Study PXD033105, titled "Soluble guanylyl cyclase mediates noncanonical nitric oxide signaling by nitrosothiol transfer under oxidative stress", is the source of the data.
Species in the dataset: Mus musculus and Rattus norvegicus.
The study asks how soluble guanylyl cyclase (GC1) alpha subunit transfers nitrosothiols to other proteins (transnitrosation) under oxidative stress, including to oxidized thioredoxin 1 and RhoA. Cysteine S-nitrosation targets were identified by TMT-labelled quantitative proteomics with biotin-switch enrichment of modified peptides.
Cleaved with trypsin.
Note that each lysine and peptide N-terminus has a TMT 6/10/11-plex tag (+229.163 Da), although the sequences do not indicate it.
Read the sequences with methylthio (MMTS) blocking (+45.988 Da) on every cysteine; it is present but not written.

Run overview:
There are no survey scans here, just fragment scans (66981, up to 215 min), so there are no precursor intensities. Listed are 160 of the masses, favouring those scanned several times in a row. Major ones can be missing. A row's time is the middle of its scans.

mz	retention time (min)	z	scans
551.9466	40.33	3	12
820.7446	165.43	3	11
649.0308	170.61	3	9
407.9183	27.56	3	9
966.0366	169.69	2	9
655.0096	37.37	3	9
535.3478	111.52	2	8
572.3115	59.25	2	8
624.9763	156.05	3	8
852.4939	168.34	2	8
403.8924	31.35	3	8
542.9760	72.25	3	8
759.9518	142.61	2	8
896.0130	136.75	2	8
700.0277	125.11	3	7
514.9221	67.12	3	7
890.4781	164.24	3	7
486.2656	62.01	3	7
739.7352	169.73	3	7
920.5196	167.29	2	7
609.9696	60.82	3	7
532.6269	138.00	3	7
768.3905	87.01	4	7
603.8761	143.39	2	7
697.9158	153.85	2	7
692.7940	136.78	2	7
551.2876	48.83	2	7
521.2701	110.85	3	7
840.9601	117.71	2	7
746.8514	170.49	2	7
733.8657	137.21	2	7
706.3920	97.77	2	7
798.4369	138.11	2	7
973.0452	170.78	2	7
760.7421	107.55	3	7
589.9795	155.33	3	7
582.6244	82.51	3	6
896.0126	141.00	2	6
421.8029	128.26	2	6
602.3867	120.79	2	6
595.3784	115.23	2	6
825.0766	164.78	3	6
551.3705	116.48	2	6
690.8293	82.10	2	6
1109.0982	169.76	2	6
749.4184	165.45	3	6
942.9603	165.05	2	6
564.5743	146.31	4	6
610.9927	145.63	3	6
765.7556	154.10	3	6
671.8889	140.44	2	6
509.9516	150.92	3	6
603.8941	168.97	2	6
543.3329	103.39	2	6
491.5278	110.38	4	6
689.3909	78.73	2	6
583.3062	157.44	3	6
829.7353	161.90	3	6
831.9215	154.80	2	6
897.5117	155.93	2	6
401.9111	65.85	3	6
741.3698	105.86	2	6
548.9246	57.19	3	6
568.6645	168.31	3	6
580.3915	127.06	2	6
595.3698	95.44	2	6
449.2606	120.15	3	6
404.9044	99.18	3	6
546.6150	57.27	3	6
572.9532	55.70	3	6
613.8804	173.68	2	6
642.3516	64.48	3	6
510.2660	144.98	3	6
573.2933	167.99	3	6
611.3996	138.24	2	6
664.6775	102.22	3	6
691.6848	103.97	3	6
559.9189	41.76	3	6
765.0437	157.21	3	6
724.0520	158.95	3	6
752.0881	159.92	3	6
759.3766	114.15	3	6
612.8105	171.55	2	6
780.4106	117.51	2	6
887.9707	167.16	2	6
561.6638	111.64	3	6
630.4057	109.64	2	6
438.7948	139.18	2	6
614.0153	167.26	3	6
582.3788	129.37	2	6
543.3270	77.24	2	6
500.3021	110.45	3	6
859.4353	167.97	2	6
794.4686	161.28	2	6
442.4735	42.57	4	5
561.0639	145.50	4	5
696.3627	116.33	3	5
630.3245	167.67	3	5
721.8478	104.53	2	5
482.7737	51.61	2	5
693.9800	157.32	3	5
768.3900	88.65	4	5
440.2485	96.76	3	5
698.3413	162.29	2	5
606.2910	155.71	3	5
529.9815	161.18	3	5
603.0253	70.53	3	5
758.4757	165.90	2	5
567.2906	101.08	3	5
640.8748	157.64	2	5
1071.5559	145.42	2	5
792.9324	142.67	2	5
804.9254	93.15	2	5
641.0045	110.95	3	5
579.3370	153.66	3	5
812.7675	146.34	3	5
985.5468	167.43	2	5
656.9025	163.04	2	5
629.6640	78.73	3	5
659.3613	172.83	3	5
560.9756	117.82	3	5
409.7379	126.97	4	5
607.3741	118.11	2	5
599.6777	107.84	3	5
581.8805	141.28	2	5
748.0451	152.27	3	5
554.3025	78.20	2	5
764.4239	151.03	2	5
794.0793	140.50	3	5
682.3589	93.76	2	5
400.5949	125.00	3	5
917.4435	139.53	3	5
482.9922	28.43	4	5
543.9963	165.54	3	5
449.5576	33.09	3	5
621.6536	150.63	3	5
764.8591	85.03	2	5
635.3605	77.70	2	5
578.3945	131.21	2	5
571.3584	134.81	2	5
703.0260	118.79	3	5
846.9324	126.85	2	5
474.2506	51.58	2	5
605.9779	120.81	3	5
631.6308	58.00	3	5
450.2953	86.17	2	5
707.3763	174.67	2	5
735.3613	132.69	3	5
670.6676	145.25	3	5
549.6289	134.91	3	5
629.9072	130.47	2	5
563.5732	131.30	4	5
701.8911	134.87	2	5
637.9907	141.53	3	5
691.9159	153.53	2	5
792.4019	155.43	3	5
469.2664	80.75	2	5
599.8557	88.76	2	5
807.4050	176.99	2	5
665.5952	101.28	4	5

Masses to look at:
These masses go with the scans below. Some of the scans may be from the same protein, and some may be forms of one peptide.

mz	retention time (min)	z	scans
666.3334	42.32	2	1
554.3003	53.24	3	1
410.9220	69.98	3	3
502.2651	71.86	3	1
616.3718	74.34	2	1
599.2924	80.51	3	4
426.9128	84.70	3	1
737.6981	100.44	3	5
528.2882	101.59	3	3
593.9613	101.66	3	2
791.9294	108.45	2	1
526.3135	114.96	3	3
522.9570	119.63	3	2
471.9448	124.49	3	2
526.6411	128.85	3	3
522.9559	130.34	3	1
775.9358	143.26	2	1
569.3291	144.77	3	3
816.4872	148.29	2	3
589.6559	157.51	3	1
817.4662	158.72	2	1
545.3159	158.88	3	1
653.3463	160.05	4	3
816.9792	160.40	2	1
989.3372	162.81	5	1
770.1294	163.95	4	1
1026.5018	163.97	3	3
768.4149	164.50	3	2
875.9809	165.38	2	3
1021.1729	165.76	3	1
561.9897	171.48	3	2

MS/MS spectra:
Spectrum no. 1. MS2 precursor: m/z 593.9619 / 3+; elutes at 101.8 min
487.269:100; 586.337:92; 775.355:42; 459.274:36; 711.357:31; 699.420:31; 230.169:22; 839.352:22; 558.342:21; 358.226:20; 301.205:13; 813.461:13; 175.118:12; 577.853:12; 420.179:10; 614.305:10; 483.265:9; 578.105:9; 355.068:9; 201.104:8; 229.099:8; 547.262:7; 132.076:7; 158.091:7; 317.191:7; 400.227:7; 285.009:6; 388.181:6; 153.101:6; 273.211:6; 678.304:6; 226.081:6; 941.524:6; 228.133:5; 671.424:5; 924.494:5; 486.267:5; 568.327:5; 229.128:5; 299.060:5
Fragment assignments:
ion	m/z
b3	487.269
b4	586.337
y7-CH4SO	775.355
a3	459.274
b5	699.420
whole tag	230.169
y7	839.352
a4	558.342
b2	358.226
b1	301.205
b6	813.461
y1	175.118
y7++	420.179
y1-NH3	158.091
y3	317.191
y7-CH4SO++	388.181
a1	273.211
y6-CH4SO	678.304
b7	941.524
internal IN	228.133
a5	671.424
b7-NH3	924.494
b4-H2O	568.327
y2-NH3	229.128
Leading candidate: AGEVINQPM[+15.9949]M[+15.9949]MAAR
Estimated probability: 40%
Runners-up: AGEVINQPM[+15.9949]MM[+15.9949]AAR, probability 35%; AGEVINQPMM[+15.9949]M[+15.9949]AAR, probability 20%
The site of the modification is ambiguous.
Source protein: Vinculin (Vcl, P85972, Rattus norvegicus)

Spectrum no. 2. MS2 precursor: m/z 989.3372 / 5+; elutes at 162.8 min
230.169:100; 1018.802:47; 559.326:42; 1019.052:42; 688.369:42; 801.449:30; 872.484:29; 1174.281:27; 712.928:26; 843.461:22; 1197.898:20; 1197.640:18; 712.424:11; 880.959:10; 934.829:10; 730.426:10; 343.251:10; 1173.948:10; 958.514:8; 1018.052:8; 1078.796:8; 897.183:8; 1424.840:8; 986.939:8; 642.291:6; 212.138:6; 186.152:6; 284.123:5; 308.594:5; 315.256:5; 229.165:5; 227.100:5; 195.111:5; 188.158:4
Fragment assignments:
ion	m/z
whole tag	230.169
b3	559.326
b4	688.369
b5	801.449
b6	872.484
y27+++ M+1	1174.281
b9++	712.424
y4	730.426
b1	343.251
y27+++	1173.948
b21+++	897.183
internal PEG	284.123
a1	315.256
Leading candidate: LTDELAPPKPPLPEGEVPPPRPPPPEEKDEEFPEQK
Estimated probability: 60%
Source protein: Vinculin (Vcl, P85972, Rattus norvegicus), if the peptide is right

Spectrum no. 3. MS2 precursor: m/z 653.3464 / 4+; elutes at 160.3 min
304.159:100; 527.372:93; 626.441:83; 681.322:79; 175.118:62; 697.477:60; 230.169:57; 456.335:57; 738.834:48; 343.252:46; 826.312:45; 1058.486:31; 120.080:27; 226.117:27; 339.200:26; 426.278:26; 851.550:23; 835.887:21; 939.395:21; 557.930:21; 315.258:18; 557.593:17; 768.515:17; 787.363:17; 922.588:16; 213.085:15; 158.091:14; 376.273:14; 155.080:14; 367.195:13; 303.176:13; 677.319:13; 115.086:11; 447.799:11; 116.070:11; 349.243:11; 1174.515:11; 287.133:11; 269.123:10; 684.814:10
Fragment assignments:
ion	m/z
y2	304.159
b3	527.372
b4	626.441
y11++	681.322
y1	175.118
b5	697.477
whole tag	230.169
b2	456.335
y12++	738.834
b1	343.252
F immonium	120.080
b7-H2O	851.550
y14++	835.887
y14+++ M+1	557.930
a1	315.258
y14+++	557.593
b6	768.515
y13++	787.363
b8-H2O	922.588
internal PD	213.085
y1-NH3	158.091
internal TAPP	367.195
y2-NH3	287.133
Leading candidate: LLAVAATAPPDAPNREEVFDER
Estimated probability: 99%
Source protein: Vinculin (Vcl, P85972, Rattus norvegicus)

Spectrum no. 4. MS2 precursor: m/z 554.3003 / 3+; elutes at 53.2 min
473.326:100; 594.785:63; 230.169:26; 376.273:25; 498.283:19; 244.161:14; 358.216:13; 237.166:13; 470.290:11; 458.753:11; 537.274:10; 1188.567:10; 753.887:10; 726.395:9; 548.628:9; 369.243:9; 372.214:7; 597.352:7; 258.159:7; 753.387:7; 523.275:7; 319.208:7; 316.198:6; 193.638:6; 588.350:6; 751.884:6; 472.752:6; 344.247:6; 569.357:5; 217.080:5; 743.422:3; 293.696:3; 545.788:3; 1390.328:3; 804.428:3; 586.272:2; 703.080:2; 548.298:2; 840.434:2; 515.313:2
Fragment assignments:
ion	m/z
y2	473.326
b8++	594.785
whole tag	230.169
y1	376.273
b2-NH3	498.283
y2++	237.166
b7++	537.274
b8	1188.567
b4-NH3	726.395
parent-NH3+++	548.628
b4++	372.214
b3-NH3	597.352
b2++	258.159
b1++	193.638
y3	588.350
b6++	472.752
internal SE	217.080
b4	743.422
y5	804.428
b8-NH3++	586.272
parent-H2O+++	548.298
b5-NH3	840.434
b2	515.313
Leading candidate: REVENSEDPK
Estimated probability: 99%
Source protein: Vinculin (Vcl, P85972, Rattus norvegicus)

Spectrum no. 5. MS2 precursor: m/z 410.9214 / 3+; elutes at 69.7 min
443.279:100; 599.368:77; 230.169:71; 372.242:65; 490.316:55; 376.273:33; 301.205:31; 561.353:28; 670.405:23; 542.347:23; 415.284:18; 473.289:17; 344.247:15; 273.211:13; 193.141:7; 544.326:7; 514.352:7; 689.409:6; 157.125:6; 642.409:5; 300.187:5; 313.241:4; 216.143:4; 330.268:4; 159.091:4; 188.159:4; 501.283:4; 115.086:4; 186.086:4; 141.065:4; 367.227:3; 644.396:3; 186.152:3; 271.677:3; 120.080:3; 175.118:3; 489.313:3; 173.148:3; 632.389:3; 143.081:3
Fragment assignments:
ion	m/z
b3	443.279
b5	599.368
whole tag	230.169
b2	372.242
y2	490.316
y1	376.273
b1	301.205
y3	561.353
b6	670.405
b4	542.347
a3	415.284
y2-NH3	473.289
a2	344.247
a1	273.211
y3-NH3	544.326
a4	514.352
y5	689.409
a6	642.409
internal AA-CO	115.086
internal AN	186.086
y4	632.389
internal AA	143.081
Leading candidate: AAAVGAANK
Estimated probability: 99%
Source protein: Vinculin (Vcl, P85972, Rattus norvegicus)

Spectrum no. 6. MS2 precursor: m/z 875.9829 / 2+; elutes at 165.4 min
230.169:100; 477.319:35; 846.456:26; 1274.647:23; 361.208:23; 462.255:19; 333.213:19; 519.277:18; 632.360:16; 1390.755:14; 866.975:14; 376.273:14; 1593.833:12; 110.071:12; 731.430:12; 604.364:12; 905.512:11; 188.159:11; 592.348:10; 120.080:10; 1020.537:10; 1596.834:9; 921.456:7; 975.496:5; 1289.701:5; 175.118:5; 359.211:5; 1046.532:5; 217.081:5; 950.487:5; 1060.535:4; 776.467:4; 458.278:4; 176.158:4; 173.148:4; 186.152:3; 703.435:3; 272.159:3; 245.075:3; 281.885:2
Fragment assignments:
ion	m/z
whole tag	230.169
y2	477.319
b6	846.456
b10	1274.647
b1	361.208
b2	462.255
a1	333.213
b3	519.277
b4	632.360
y11	1390.755
parent-H2O++	866.975
y1	376.273
b5	731.430
a4	604.364
y6	905.512
y3	592.348
y7	1020.537
b7	975.496
y10	1289.701
b8	1046.532
internal DT	217.081
y5	776.467
a5	703.435
internal TGL	272.159
internal DE	245.075
Leading candidate: MTGLVDEAIDTK
Estimated probability: 99%
Source protein: Vinculin (Vcl, P85972, Rattus norvegicus)

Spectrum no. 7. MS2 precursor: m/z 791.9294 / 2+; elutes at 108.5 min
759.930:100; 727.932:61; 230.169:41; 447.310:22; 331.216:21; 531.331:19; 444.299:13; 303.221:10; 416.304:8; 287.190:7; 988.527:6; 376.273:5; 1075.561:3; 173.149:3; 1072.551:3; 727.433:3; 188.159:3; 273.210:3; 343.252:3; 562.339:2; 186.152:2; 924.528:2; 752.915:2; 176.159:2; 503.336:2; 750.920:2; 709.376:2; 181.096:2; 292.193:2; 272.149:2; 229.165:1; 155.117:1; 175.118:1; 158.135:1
Fragment assignments:
ion	m/z
parent-CH4SO++	759.930
whole tag	230.169
y2	447.310
b1	331.216
b3	531.331
b2	444.299
a1	303.221
a2	416.304
y7-CH4SO	988.527
y1	376.273
y8-CH4SO	1075.561
b8-CH4SO	1072.551
y3	562.339
a3	503.336
y4	709.376
Leading candidate: TISPM[+15.9949]VM[+15.9949]DAK
Estimated probability: 99%
Source protein: Vinculin (Vcl, P85972, Rattus norvegicus)

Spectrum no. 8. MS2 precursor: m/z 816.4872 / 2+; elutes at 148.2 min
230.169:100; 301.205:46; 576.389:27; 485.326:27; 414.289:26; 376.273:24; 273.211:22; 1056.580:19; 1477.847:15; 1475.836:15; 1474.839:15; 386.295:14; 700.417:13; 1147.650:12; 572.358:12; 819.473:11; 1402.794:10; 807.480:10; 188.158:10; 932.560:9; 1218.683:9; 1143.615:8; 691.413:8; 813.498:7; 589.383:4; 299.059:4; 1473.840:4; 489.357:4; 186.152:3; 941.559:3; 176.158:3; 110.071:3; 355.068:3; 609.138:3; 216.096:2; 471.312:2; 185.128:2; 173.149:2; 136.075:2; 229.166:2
Fragment assignments:
ion	m/z
whole tag	230.169
b1	301.205
y3	576.389
b3	485.326
b2	414.289
y1	376.273
a1	273.211
b8	1056.580
a2	386.295
b5	700.417
y8	1147.650
b4	572.358
y5	819.473
parent-H2O++	807.480
y6	932.560
y9	1218.683
b9	1143.615
y4	691.413
b6	813.498
y2	489.357
b7	941.559
internal SQ	216.096
internal LA	185.128
Leading candidate: ALASQLQDSLK
Estimated probability: 99%
Source protein: Vinculin (Vcl, P85972, Rattus norvegicus)

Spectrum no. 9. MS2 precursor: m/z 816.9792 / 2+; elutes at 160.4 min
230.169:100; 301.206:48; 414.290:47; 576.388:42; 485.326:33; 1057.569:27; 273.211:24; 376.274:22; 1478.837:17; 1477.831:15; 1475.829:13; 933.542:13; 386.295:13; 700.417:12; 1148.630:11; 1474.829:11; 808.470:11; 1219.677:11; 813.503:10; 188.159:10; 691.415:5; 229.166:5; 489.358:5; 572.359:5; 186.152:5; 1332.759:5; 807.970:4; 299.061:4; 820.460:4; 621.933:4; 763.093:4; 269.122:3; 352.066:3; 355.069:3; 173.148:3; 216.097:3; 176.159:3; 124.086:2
Against scan 8, the neutral mass is about 0.98 Da heavier. The peaks in common include that scan's b3, b4, b5, b6, y1, y2, y3 and y4. Moved by the same mass: scan 8's b8 to 1057.569, y5 to 820.460, y6 to 933.542, y8 to 1148.630, y9 to 1219.677.
Fragment assignments:
ion	m/z
whole tag	230.169
b1	301.206
b2	414.290
y3	576.388
b3	485.326
b8	1057.569
a1	273.211
y1	376.274
y6	933.542
a2	386.295
b5	700.417
y8	1148.630
parent-NH3++	808.470
y9	1219.677
b6	813.503
y4	691.415
y2	489.358
b4	572.359
y10	1332.759
parent-H2O++	807.970
y5	820.460
internal SQ	216.097
Leading candidate: ALASQLQ[+0.9840]DSLK
Estimated probability: 99%
Source protein: Vinculin (Vcl, P85972, Rattus norvegicus)

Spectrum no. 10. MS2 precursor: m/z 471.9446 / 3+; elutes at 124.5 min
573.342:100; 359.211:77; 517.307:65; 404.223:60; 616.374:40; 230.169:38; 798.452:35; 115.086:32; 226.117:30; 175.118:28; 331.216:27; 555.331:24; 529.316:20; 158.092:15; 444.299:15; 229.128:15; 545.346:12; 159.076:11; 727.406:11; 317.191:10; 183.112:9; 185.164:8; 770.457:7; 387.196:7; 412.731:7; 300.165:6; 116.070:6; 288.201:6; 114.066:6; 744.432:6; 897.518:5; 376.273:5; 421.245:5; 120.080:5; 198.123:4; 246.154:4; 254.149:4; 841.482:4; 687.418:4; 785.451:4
Fragment assignments:
ion	m/z
b3	573.342
b1	359.211
y5	517.307
y4	404.223
y6	616.374
whole tag	230.169
b5	798.452
internal PQ	226.117
y1	175.118
a1	331.216
b3-H2O	555.331
y1-NH3	158.092
a2	444.299
y2-NH3	229.128
a3	545.346
internal SA	159.076
y7-NH3	727.406
y3	317.191
a5	770.457
y4-NH3	387.196
y8-NH3++	412.731
y3-NH3	300.165
y7	744.432
b6	897.518
y8++	421.245
internal PQ-CO	198.123
y2	246.154
y8	841.482
Leading candidate: ELTPQVISAAR
Estimated probability: 99%
Source protein: Vinculin (Vcl, P85972, Rattus norvegicus)

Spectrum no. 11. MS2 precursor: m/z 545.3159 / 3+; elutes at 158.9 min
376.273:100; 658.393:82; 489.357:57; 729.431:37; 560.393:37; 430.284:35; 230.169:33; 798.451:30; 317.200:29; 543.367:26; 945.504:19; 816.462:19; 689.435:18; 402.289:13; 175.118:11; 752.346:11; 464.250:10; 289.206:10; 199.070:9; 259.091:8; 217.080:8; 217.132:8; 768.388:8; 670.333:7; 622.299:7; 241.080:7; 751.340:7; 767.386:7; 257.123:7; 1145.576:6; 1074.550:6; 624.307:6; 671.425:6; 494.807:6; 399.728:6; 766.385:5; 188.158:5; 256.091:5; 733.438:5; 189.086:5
Fragment assignments:
ion	m/z
y1	376.273
b4	658.393
y2	489.357
b5	729.431
y3	560.393
b2	430.284
whole tag	230.169
b6-H2O	798.451
b1	317.200
b3	543.367
b7	945.504
b6	816.462
y4	689.435
a2	402.289
a1	289.206
internal SE-H2O	199.070
internal EE	259.091
internal SE	217.080
internal EE-H2O	241.080
b9	1145.576
b8	1074.550
y4-H2O	671.425
internal SE-CO	189.086
Leading candidate: SLLDASEEAIK
Estimated probability: 99%
Source protein: Vinculin (Vcl, P85972, Rattus norvegicus)

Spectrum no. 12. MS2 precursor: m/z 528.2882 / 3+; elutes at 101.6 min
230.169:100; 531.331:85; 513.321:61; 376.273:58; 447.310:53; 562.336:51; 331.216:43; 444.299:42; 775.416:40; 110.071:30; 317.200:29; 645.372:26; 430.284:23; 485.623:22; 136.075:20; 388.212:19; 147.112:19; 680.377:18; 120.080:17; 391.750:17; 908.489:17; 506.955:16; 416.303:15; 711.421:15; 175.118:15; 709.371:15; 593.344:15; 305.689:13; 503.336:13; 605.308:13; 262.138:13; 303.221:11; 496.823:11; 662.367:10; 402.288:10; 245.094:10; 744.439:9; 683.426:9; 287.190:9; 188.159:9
Same neutral mass as scan 7, in a different charge state, but 7 min earlier. Shared peaks include scan 7's b1, b2, b3, y1, y2, y3 and y4.
Fragment assignments:
ion	m/z
whole tag	230.169
b3	531.331
b3-H2O	513.321
y1	376.273
y2	447.310
y3	562.336
b1	331.216
b2	444.299
b5	775.416
y4-CH4SO	645.372
y2-NH3	430.284
parent-CH4SO+++	506.955
a2	416.303
b5-CH4SO	711.421
y4	709.371
a3	503.336
a1	303.221
internal PM[+15.9949]	245.094
y5-CH4SO	744.439
Leading candidate: TISPM[+15.9949]VM[+15.9949]DAK
Estimated probability: 99%
Source protein: Vinculin (Vcl, P85972, Rattus norvegicus)

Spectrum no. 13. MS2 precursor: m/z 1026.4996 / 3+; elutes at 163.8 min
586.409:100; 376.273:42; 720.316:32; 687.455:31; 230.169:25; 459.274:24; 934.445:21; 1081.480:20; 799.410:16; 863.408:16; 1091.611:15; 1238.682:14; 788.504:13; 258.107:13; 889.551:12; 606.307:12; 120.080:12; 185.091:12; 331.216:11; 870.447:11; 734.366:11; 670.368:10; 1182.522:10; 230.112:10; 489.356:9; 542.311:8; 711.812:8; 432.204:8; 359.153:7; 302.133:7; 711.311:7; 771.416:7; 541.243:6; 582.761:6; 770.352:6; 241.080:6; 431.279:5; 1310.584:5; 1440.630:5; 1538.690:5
Fragment assignments:
ion	m/z
y3	586.409
y1	376.273
y4	687.455
whole tag	230.169
b2	459.274
b6	934.445
b7	1081.480
b5-CH4SO	799.410
b5	863.408
y8	1091.611
y9	1238.682
y5	788.504
internal QE	258.107
y6	889.551
b3	606.307
F immonium	120.080
b1	331.216
b6-CH4SO	870.447
b4	734.366
b4-CH4SO	670.368
b8	1182.522
internal TQ	230.112
y2	489.356
b3-CH4SO	542.311
internal TQE	359.153
internal VSD	302.133
a2	431.279
b9	1310.584
b11	1538.690
Leading candidate: TQM[+15.9949]QEAM[+15.9949]TQEVSDVFSDTTTPIK
Estimated probability: 99%
Source protein: Vinculin (Vcl, P85972, Rattus norvegicus)

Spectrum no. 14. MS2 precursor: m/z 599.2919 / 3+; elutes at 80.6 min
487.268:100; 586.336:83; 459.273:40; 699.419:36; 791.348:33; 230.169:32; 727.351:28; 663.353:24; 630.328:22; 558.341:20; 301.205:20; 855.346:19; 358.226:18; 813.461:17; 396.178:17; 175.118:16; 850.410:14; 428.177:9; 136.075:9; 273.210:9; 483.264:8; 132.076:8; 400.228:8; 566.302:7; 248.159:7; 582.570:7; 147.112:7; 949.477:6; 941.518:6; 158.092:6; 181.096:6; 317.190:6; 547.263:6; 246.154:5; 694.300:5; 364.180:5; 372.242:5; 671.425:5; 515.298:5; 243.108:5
Fragment assignments:
ion	m/z
b3	487.268
b4	586.336
a3	459.273
b5	699.419
y7-CH4SO	791.348
whole tag	230.169
a4	558.341
b1	301.205
y7	855.346
b2	358.226
b6	813.461
y7-CH4SO++	396.178
y1	175.118
y7++	428.177
a1	273.210
b7	941.518
y1-NH3	158.092
y3	317.190
y2	246.154
y6-CH4SO	694.300
a5	671.425
internal NQ	243.108
Leading candidate: AGEVINQPM[+15.9949]M[+31.9898]MAAR
Estimated probability: 35%
Runners-up: AGEVINQPM[+15.9949]MM[+31.9898]AAR, probability 30%; AGEVINQPMM[+31.9898]M[+15.9949]AAR, probability 25%
The site of the modification is ambiguous.
Source protein: Vinculin (Vcl, P85972, Rattus norvegicus)

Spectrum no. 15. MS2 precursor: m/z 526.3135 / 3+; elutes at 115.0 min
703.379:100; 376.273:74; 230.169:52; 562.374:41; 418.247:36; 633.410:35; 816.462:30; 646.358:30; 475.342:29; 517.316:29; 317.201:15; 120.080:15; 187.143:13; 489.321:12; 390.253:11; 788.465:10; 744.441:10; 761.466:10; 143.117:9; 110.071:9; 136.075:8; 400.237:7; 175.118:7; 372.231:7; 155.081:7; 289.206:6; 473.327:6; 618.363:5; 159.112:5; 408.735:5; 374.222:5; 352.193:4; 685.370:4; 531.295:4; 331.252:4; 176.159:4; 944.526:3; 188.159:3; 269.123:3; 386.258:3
Fragment assignments:
ion	m/z
b5	703.379
y1	376.273
whole tag	230.169
y3	562.374
b2	418.247
y4	633.410
b6	816.462
b4	646.358
y2	475.342
b3	517.316
b1	317.201
a3	489.321
a2	390.253
a6	788.465
y5-NH3	744.441
y5	761.466
b2-H2O	400.237
y5-H2O++	372.231
a1	289.206
a4	618.363
b5-H2O	685.370
b7	944.526
Leading candidate: STVEGIQASVK
Estimated probability: 99%
Source protein: Vinculin (Vcl, P85972, Rattus norvegicus)

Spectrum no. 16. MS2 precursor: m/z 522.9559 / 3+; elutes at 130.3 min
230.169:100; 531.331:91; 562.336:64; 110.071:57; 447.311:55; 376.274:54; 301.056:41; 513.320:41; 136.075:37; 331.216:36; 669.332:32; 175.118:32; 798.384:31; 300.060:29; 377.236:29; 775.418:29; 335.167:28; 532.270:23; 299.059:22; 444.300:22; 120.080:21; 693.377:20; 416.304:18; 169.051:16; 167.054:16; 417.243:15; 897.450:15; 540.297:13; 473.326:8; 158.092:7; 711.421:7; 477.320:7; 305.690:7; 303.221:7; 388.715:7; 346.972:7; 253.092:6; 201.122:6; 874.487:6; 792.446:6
Relative to scan 12, this peptide measures about 16.00 Da lighter. Recurring here: that scan's b1, b2, b3, b5, y1, y2 and y3. Shifted by that mass: scan 12's y4 to 693.377.
Fragment assignments:
ion	m/z
whole tag	230.169
b3	531.331
y3	562.336
y2	447.311
y1	376.274
b3-H2O	513.320
b1	331.216
b5	775.418
b2	444.300
y4	693.377
a2	416.304
b5-CH4SO	711.421
a1	303.221
internal IS	201.122
b6	874.487
y5	792.446
Leading candidate: TISPM[+15.9949]VMDAK
Estimated probability: 99%
Source protein: Vinculin (Vcl, P85972, Rattus norvegicus)

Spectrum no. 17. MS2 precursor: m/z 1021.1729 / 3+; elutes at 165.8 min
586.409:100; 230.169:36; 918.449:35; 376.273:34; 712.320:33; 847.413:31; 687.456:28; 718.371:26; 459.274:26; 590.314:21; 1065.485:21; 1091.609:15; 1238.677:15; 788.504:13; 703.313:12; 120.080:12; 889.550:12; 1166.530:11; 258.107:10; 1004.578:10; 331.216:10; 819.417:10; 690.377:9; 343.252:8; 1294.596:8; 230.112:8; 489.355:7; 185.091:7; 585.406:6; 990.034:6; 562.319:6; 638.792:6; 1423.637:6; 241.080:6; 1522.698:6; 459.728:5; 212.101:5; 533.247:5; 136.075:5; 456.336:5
Relative to scan 13, this peptide measures about 15.98 Da lighter. Shared peaks include that scan's y1, y2, y3, y4, y5, y6, y8 and y9. Moved by the same mass: that scan's b3 to 590.314, b4 to 718.371, b5 to 847.413, b6 to 918.449, b7 to 1065.485.
Fragment assignments:
ion	m/z
y3	586.409
whole tag	230.169
b6	918.449
y1	376.273
b5	847.413
y4	687.456
b4	718.371
b2	459.274
b3	590.314
b7	1065.485
y8	1091.609
y9	1238.677
y5	788.504
F immonium	120.080
y6	889.550
b8	1166.530
internal QE	258.107
y7	1004.578
b1	331.216
a5	819.417
a4	690.377
b9	1294.596
internal TQ	230.112
y2	489.355
a3	562.319
b10	1423.637
b11	1522.698
internal TQ-H2O	212.101
Leading candidate: TQMQEAM[+15.9949]TQEVSDVFSDTTTPIK
Estimated probability: 99%
Source protein: Vinculin (Vcl, P85972, Rattus norvegicus)

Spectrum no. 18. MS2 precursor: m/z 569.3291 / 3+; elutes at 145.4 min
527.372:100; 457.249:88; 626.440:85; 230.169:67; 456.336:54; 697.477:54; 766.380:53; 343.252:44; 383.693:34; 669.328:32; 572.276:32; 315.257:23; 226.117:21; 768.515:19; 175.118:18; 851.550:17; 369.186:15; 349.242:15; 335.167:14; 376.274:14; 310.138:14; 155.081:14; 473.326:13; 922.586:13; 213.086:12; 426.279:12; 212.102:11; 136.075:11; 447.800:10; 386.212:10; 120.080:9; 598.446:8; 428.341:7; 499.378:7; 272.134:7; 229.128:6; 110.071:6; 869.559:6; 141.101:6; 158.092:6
Compared with scan 3, this peptide measures about 904.39 Da lighter. Recurring here: scan 3's b1, b2, b3, b4, b5, b6 and y1. Moved by the same mass, divided by the ion's charge: that scan's y11++ to 229.128 (y4++ here), y13++ to 335.167 (y6++ here), y14++ to 383.693 (y7++ here).
Fragment assignments:
ion	m/z
b3	527.372
y4	457.249
b4	626.440
whole tag	230.169
b2	456.336
b5	697.477
y7	766.380
b1	343.252
y7++	383.693
y6	669.328
y5	572.276
a1	315.257
b6	768.515
y1	175.118
b7-H2O	851.550
y3-NH3	369.186
y6++	335.167
internal PPD	310.138
b8-H2O	922.586
internal PD	213.086
internal PN	212.102
y3	386.212
a4	598.446
a2	428.341
a3	499.378
y2-NH3	272.134
y4++	229.128
b7	869.559
y1-NH3	158.092
Leading candidate: LLAVAATAPPDAPNR
Estimated probability: 99%
Source protein: Vinculin (Vcl, P85972, Rattus norvegicus)

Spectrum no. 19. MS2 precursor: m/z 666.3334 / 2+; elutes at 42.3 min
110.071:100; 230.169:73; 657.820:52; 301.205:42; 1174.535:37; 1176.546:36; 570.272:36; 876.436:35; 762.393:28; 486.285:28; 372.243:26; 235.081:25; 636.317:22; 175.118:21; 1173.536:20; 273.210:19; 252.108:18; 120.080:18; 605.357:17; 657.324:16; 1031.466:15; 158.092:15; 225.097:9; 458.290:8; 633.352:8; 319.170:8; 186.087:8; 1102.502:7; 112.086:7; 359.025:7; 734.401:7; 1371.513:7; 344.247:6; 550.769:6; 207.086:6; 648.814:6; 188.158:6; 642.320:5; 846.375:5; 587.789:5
Fragment assignments:
ion	m/z
H immonium	110.071
whole tag	230.169
parent-NH3++	657.820
b1	301.205
y5	570.272
b6	876.436
b5	762.393
b3	486.285
b2	372.243
y1	175.118
a1	273.210
internal NH	252.108
F immonium	120.080
a4	605.357
parent-H2O++	657.324
y9	1031.466
y1-NH3	158.092
internal HS	225.097
a3	458.290
b4	633.352
y3	319.170
internal AN	186.087
R-NH3 immonium	112.086
a5	734.401
a2	344.247
b8++	550.769
internal HS-H2O	207.086
y7	846.375
Leading candidate: AANFENHSGR
Estimated probability: 99%
Source protein: Vinculin (Vcl, P85972, Rattus norvegicus)

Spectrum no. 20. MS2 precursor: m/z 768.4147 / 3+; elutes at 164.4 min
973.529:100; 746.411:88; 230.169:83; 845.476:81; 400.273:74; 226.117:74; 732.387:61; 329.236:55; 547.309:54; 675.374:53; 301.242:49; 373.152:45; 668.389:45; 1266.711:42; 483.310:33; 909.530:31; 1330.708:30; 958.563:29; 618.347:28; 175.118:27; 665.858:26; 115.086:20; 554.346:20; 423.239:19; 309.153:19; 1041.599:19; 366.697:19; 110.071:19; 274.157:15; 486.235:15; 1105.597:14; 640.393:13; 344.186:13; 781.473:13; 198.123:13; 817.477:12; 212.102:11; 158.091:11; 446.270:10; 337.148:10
Fragment assignments:
ion	m/z
b7	973.529
y8	746.411
whole tag	230.169
b6	845.476
b2	400.273
internal QP	226.117
b5	732.387
b1	329.236
b3	547.309
y7	675.374
a1	301.242
internal PQM[+15.9949]	373.152
b5-CH4SO	668.389
y13-CH4SO	1266.711
b3-CH4SO	483.310
b7-CH4SO	909.530
y13	1330.708
y10	958.563
b4	618.347
y1	175.118
y13++	665.858
b4-CH4SO	554.346
y9++	423.239
y11-CH4SO	1041.599
internal PQM[+15.9949]L	486.235
y11	1105.597
b6-CH4SO	781.473
internal QP-CO	198.123
a6	817.477
y1-NH3	158.091
y4	446.270
Leading candidate: VAM[+15.9949]ANIQPQM[+15.9949]LVAGATSIAR
Estimated probability: 98%
Source protein: Vinculin (Vcl, P85972, Rattus norvegicus)

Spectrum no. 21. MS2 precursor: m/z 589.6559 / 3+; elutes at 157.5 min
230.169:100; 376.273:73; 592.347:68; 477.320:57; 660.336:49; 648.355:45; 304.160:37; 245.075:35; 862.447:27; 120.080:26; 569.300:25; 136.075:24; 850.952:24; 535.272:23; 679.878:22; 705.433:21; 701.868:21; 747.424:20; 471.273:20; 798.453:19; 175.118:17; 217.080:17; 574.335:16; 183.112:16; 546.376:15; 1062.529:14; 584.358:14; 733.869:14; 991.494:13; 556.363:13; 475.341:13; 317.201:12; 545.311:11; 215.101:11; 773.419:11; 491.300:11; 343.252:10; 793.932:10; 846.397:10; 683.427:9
Relative to scan 6, this peptide measures about 15.99 Da heavier. Recurring here: that scan's y1, y2 and y3. Shifted by that mass: that scan's b3 to 535.272, b4 to 648.355, b5 to 747.424, b6 to 862.447, b7 to 991.494.
Fragment assignments:
ion	m/z
whole tag	230.169
y1	376.273
y3	592.347
y2	477.320
b4	648.355
b6	862.447
b3	535.272
y4	705.433
b5	747.424
b3-CH4SO	471.273
b6-CH4SO	798.453
y3-H2O	574.335
b8	1062.529
b4-CH4SO	584.358
b7	991.494
b5-CH4SO	683.427
Leading candidate: M[+15.9949]TGLVDEAIDTK
Estimated probability: 99%
Source protein: Vinculin (Vcl, P85972, Rattus norvegicus)

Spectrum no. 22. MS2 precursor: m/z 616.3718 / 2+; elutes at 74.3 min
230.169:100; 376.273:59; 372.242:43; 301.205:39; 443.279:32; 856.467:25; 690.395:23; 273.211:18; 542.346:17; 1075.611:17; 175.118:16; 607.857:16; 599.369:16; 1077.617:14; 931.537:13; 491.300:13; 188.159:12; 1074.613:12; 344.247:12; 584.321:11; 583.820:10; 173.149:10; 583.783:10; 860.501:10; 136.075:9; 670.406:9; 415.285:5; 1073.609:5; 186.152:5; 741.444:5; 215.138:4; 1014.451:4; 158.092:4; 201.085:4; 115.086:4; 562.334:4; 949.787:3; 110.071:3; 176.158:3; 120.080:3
Compared with scan 5, the neutral mass is about 0.99 Da heavier. The peaks in common include scan 5's b1, b2, b3, b4, b5, b6 and y1. Shifted by that mass: scan 5's y2 to 491.300, y3 to 562.334, y5 to 690.395.
Fragment assignments:
ion	m/z
whole tag	230.169
y1	376.273
b2	372.242
b1	301.205
b3	443.279
b8	856.467
y5	690.395
a1	273.211
b4	542.346
parent-NH3++	607.857
b5	599.369
y8	931.537
y2	491.300
a2	344.247
y7	860.501
b6	670.406
a3	415.285
b7	741.444
y3	562.334
Leading candidate: AAAVGAAN[+0.9840]K
Estimated probability: 99%
Source protein: Vinculin (Vcl, P85972, Rattus norvegicus)

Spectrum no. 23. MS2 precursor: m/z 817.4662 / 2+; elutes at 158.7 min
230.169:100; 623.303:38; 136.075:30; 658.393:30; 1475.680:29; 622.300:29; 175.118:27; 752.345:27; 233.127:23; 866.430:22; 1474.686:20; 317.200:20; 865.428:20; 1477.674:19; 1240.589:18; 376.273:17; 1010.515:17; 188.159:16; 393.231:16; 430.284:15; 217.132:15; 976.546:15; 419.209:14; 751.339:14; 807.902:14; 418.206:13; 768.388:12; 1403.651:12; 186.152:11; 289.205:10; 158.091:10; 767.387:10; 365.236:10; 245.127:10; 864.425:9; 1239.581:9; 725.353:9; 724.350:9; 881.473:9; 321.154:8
The same neutral mass as scan 11, in a different charge state and at about the same time. The peaks in common include scan 11's b1, b2, b4 and y1.
Fragment assignments:
ion	m/z
whole tag	230.169
b4	658.393
b1	317.200
y1	376.273
b2	430.284
y7	976.546
a1	289.205
Leading candidate: SLLDASEEAIK
Estimated probability: 90%
Source protein: Vinculin (Vcl, P85972, Rattus norvegicus)

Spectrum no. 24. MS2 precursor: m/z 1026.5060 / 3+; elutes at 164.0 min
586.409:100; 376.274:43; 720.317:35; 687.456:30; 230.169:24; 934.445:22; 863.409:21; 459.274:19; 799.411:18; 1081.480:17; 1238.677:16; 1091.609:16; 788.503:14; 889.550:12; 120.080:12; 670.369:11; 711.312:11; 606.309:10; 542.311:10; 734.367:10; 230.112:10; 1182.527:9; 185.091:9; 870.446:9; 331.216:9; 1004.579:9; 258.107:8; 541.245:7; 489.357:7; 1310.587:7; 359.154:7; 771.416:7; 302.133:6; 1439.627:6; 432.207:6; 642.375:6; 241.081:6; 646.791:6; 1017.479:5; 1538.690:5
Same precursor as scan 13 and at about the same time. The peaks in common include that scan's y1, y2, y3, y4, y5, y6, y8 and y9.
Fragment assignments:
ion	m/z
y3	586.409
y1	376.274
y4	687.456
whole tag	230.169
b6	934.445
b5	863.409
b2	459.274
b5-CH4SO	799.411
b7	1081.480
y9	1238.677
y8	1091.609
y5	788.503
y6	889.550
F immonium	120.080
b4-CH4SO	670.369
b3	606.309
b3-CH4SO	542.311
b4	734.367
internal TQ	230.112
b8	1182.527
b6-CH4SO	870.446
b1	331.216
y7	1004.579
internal QE	258.107
y2	489.357
b9	1310.587
internal TQE	359.154
internal VSD	302.133
b10	1439.627
b7-CH4SO	1017.479
b11	1538.690
Leading candidate: TQM[+15.9949]QEAM[+15.9949]TQEVSDVFSDTTTPIK
Estimated probability: 99%
Source protein: Vinculin (Vcl, P85972, Rattus norvegicus)

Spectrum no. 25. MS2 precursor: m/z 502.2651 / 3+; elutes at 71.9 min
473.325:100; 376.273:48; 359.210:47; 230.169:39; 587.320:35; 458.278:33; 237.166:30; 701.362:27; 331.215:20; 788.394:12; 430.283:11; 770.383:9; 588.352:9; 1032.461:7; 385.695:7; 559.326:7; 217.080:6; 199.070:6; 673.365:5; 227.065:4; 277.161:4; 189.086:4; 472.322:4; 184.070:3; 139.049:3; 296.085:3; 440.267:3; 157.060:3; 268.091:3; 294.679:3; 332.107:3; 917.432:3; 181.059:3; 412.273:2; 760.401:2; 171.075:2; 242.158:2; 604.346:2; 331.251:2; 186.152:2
Against scan 4, this peptide measures about 156.11 Da lighter. Shared peaks include that scan's y1, y2, y2++ and y3. Moved by the same mass: scan 4's b2 to 359.210 (b1 here), b4 to 587.320 (b3 here), b8 to 1032.461 (b7 here).
Fragment assignments:
ion	m/z
y2	473.325
y1	376.273
b1	359.210
whole tag	230.169
b3	587.320
b2	458.278
y2++	237.166
b4	701.362
a1	331.215
b5	788.394
a2	430.283
b5-H2O	770.383
y3	588.352
b7	1032.461
a3	559.326
internal SE	217.080
internal SE-H2O	199.070
a4	673.365
internal SE-CO	189.086
b2-H2O	440.267
y3++	294.679
internal SED	332.107
b6	917.432
a5	760.401
Leading candidate: EVENSEDPK
Estimated probability: 99%
Source protein: Vinculin (Vcl, P85972, Rattus norvegicus)

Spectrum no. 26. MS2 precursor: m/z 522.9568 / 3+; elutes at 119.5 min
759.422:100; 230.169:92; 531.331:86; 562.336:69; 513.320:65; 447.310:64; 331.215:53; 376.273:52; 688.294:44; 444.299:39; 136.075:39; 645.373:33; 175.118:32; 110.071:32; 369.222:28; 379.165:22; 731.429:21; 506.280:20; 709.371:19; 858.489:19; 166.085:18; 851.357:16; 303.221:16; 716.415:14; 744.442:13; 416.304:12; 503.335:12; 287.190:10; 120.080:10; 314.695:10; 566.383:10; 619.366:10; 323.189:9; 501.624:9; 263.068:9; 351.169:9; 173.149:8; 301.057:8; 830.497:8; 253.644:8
The same precursor as scan 16, but 11 min earlier. A modification may sit on another residue here, which would move the fragments between the two sites. The peaks in common include that scan's b1, b2, b3, y1, y2 and y3.
Fragment assignments:
ion	m/z
b5	759.422
whole tag	230.169
b3	531.331
y3	562.336
b3-H2O	513.320
y2	447.310
b1	331.215
y1	376.273
b2	444.299
y4-CH4SO	645.373
a5	731.429
y4	709.371
b6	858.489
a1	303.221
y5-CH4SO	744.442
a2	416.304
a3	503.335
parent-CH4SO+++	501.624
internal M[+15.9949]D	263.068
a6	830.497
Leading candidate: TISPMVM[+15.9949]DAK
Estimated probability: 99%
Source protein: Vinculin (Vcl, P85972, Rattus norvegicus)
Likely also present: CPPDYPIHPPR/3 at m/z 522.93, with y1 175.118, y3 369.222, y4 506.280, y5 619.366, b4 688.294, y6 716.415, b5 851.357

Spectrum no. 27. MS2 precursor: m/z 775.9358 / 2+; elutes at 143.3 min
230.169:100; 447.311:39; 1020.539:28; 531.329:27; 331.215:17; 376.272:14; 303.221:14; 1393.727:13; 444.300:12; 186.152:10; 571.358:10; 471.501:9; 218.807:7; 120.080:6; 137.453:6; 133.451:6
Against scan 16, this peptide measures about 15.99 Da lighter. Recurring here: scan 16's b1, b2, b3, y1 and y2.
Fragment assignments:
ion	m/z
whole tag	230.169
y2	447.311
y7	1020.539
b3	531.329
b1	331.215
y1	376.272
a1	303.221
b2	444.300
Leading candidate: TISPMVMDAK
Estimated probability: 99%
Source protein: Vinculin (Vcl, P85972, Rattus norvegicus)

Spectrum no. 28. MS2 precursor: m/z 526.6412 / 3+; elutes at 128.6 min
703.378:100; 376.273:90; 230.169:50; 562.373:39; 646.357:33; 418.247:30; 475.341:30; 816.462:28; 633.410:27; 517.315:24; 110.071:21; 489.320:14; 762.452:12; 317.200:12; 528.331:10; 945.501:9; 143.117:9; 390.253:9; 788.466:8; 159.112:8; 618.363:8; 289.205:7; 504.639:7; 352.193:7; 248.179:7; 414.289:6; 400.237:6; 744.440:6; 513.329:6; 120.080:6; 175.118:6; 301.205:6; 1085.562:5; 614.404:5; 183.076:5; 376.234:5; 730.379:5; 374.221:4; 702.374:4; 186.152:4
Relative to scan 15, this peptide measures about 0.98 Da heavier. Recurring here: scan 15's b3, b4, b5, b6, y1, y2, y3 and y4. Shifted by that mass: that scan's b7 to 945.501, y5 to 762.452.
Fragment assignments:
ion	m/z
b5	703.378
y1	376.273
whole tag	230.169
y3	562.373
b4	646.357
b2	418.247
y2	475.341
b6	816.462
y4	633.410
b3	517.315
a3	489.320
y5	762.452
b1	317.200
b7	945.501
a2	390.253
a6	788.466
a4	618.363
a1	289.205
b2-H2O	400.237
y5-H2O	744.440
b9-H2O	1085.562
Leading candidate: STVEGIQ[+0.9840]ASVK
Estimated probability: 99%
Source protein: Vinculin (Vcl, P85972, Rattus norvegicus)

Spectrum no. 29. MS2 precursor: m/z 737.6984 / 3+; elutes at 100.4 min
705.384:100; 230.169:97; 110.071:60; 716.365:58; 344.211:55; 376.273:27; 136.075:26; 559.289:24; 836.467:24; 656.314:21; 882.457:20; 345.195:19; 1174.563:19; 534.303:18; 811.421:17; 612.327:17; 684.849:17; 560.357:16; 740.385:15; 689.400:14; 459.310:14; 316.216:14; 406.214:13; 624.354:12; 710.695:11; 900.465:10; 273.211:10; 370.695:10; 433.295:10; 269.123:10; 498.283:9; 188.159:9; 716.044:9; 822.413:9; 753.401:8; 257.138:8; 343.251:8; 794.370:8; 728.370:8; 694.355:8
Fragment assignments:
ion	m/z
whole tag	230.169
H immonium	110.071
parent-CH4SO+++	716.365
b1	344.211
y1	376.273
Y immonium	136.075
y5-CH4SO	836.467
b10++	656.314
b7	882.457
b9	1174.563
b6	811.421
b4	612.327
y3-CH4SO	560.357
b5	740.385
y4-CH4SO	689.400
y2-CH4SO	459.310
a1	316.216
y3	624.354
y5	900.465
internal PGN	269.123
b3	498.283
y4	753.401
b12++	794.370
Leading candidate: NPGNQAAYEHFETM[+15.9949]K
Estimated probability: 99%
Source protein: Vinculin (Vcl, P85972, Rattus norvegicus)

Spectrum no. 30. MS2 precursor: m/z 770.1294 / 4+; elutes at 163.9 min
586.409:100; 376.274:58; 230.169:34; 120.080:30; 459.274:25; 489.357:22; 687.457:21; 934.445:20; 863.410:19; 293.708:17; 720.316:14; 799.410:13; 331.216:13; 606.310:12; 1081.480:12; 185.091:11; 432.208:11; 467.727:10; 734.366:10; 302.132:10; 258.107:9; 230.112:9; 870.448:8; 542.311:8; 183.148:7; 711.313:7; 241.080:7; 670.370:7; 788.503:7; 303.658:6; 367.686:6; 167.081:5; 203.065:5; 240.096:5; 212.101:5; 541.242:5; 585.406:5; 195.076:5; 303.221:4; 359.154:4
The same neutral mass as scan 24, at another charge and at about the same time. Recurring here: that scan's b5, b6, b7, y1, y2, y3, y4 and y5.
Fragment assignments:
ion	m/z
y3	586.409
y1	376.274
whole tag	230.169
F immonium	120.080
b2	459.274
y2	489.357
y4	687.457
b6	934.445
b5	863.410
y3++	293.708
b5-CH4SO	799.410
b1	331.216
b3	606.310
b7	1081.480
b4	734.366
internal VSD	302.132
internal QE	258.107
internal TQ	230.112
b6-CH4SO	870.448
b3-CH4SO	542.311
b4-CH4SO	670.370
y5	788.503
internal SD	203.065
internal QE-H2O	240.096
internal TQ-H2O	212.101
a1	303.221
internal TQE	359.154
Leading candidate: TQM[+15.9949]QEAM[+15.9949]TQEVSDVFSDTTTPIK
Estimated probability: 99%
Source protein: Vinculin (Vcl, P85972, Rattus norvegicus)

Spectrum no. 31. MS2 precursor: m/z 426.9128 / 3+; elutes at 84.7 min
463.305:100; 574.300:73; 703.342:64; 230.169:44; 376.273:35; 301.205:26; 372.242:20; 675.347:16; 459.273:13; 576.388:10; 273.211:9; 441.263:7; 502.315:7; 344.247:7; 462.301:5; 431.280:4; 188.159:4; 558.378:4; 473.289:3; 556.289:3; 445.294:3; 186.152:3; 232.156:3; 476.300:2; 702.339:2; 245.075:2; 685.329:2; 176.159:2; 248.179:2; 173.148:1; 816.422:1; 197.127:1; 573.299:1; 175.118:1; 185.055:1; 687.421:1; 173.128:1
Fragment assignments:
ion	m/z
y2	463.305
b4	574.300
b5	703.342
whole tag	230.169
y1	376.273
b1	301.205
b2	372.242
a5	675.347
b3	459.273
y3	576.388
a1	273.211
b3-H2O	441.263
a2	344.247
a3	431.280
y3-H2O	558.378
b4-H2O	556.289
y2-H2O	445.294
y2++	232.156
internal DE	245.075
b5-H2O	685.329
b6	816.422
y4-H2O	687.421
Leading candidate: AASDELSK
Estimated probability: 99%
Source protein: Vinculin (Vcl, P85972, Rattus norvegicus)

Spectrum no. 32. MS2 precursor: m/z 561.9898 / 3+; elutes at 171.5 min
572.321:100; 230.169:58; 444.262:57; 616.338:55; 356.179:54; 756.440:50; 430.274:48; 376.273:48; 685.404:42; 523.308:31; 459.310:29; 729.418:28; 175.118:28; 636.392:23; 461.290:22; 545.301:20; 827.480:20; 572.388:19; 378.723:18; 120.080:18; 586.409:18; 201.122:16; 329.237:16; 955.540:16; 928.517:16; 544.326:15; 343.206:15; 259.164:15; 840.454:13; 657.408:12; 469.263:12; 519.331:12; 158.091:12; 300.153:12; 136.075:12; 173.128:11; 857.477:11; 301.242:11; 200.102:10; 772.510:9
Fragment assignments:
ion	m/z
b3	572.321
whole tag	230.169
b2	444.262
y6	616.338
b5	756.440
y4	430.274
b4	685.404
y7	729.418
y1	175.118
y5	545.301
b6	827.480
b1	329.237
b7	955.540
y9	928.517
a3	544.326
y8-NH3	840.454
a4	657.408
y1-NH3	158.091
internal LAD	300.153
y8	857.477
a1	301.242
internal AQ	200.102
Leading candidate: VDQLAAQLADLAAR
Estimated probability: 99%
Source protein: Vinculin (Vcl, P85972, Rattus norvegicus)

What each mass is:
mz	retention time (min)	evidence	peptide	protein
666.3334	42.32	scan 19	AANFENHSGR	Vcl
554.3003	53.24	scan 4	REVENSEDPK	Vcl
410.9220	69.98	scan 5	AAAVGAANK	Vcl
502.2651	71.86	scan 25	EVENSEDPK	Vcl
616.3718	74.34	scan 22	AAAVGAAN[+0.9840]K	Vcl
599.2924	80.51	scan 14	AGEVINQPM[+15.9949]M[+31.9898]MAAR (site uncertain)	Vcl
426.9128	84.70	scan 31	AASDELSK	Vcl
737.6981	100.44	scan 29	NPGNQAAYEHFETM[+15.9949]K	Vcl
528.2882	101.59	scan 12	TISPM[+15.9949]VM[+15.9949]DAK	Vcl
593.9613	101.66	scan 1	AGEVINQPM[+15.9949]M[+15.9949]MAAR (site uncertain)	Vcl
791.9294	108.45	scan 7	TISPM[+15.9949]VM[+15.9949]DAK	Vcl
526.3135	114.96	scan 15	STVEGIQASVK	Vcl
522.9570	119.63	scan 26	TISPMVM[+15.9949]DAK	Vcl
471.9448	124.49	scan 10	ELTPQVISAAR	Vcl
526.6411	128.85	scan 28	STVEGIQ[+0.9840]ASVK	Vcl
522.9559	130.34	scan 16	TISPM[+15.9949]VMDAK	Vcl
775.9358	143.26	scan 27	TISPMVMDAK	Vcl
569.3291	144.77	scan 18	LLAVAATAPPDAPNR	Vcl
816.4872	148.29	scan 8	ALASQLQDSLK	Vcl
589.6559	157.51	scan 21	M[+15.9949]TGLVDEAIDTK	Vcl
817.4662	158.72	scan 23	SLLDASEEAIK	Vcl
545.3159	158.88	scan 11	SLLDASEEAIK	Vcl
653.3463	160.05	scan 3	LLAVAATAPPDAPNREEVFDER	Vcl
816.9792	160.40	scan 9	ALASQLQ[+0.9840]DSLK	Vcl
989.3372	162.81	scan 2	LTDELAPPKPPLPEGEVPPPRPPPPEEKDEEFPEQK (uncertain)	Vcl, if the peptide is right
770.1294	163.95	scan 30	TQM[+15.9949]QEAM[+15.9949]TQEVSDVFSDTTTPIK	Vcl
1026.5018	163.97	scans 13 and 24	TQM[+15.9949]QEAM[+15.9949]TQEVSDVFSDTTTPIK	Vcl
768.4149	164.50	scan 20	VAM[+15.9949]ANIQPQM[+15.9949]LVAGATSIAR	Vcl
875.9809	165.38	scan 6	MTGLVDEAIDTK	Vcl
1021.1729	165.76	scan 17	TQMQEAM[+15.9949]TQEVSDVFSDTTTPIK	Vcl
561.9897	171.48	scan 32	VDQLAAQLADLAAR	Vcl

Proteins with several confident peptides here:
- Scans 1, 3, 4, 5, 6, 7, 8, 9, 10, 11, 12, 13, 14, 15, 16, 17, 18, 19, 20, 21, 22, 23, 24, 25, 26, 27, 28, 29, 30, 31 and 32: 18 peptides of Vinculin (Vcl, P85972, Rattus norvegicus). These scans cover residues 548-561, 571-581, 585-639, 647-666, 670-680, 685-699, 709-731, 739-758, 769-778, 785-802 and 890-903 of its 1066 residues. Scan 2 may belong here too.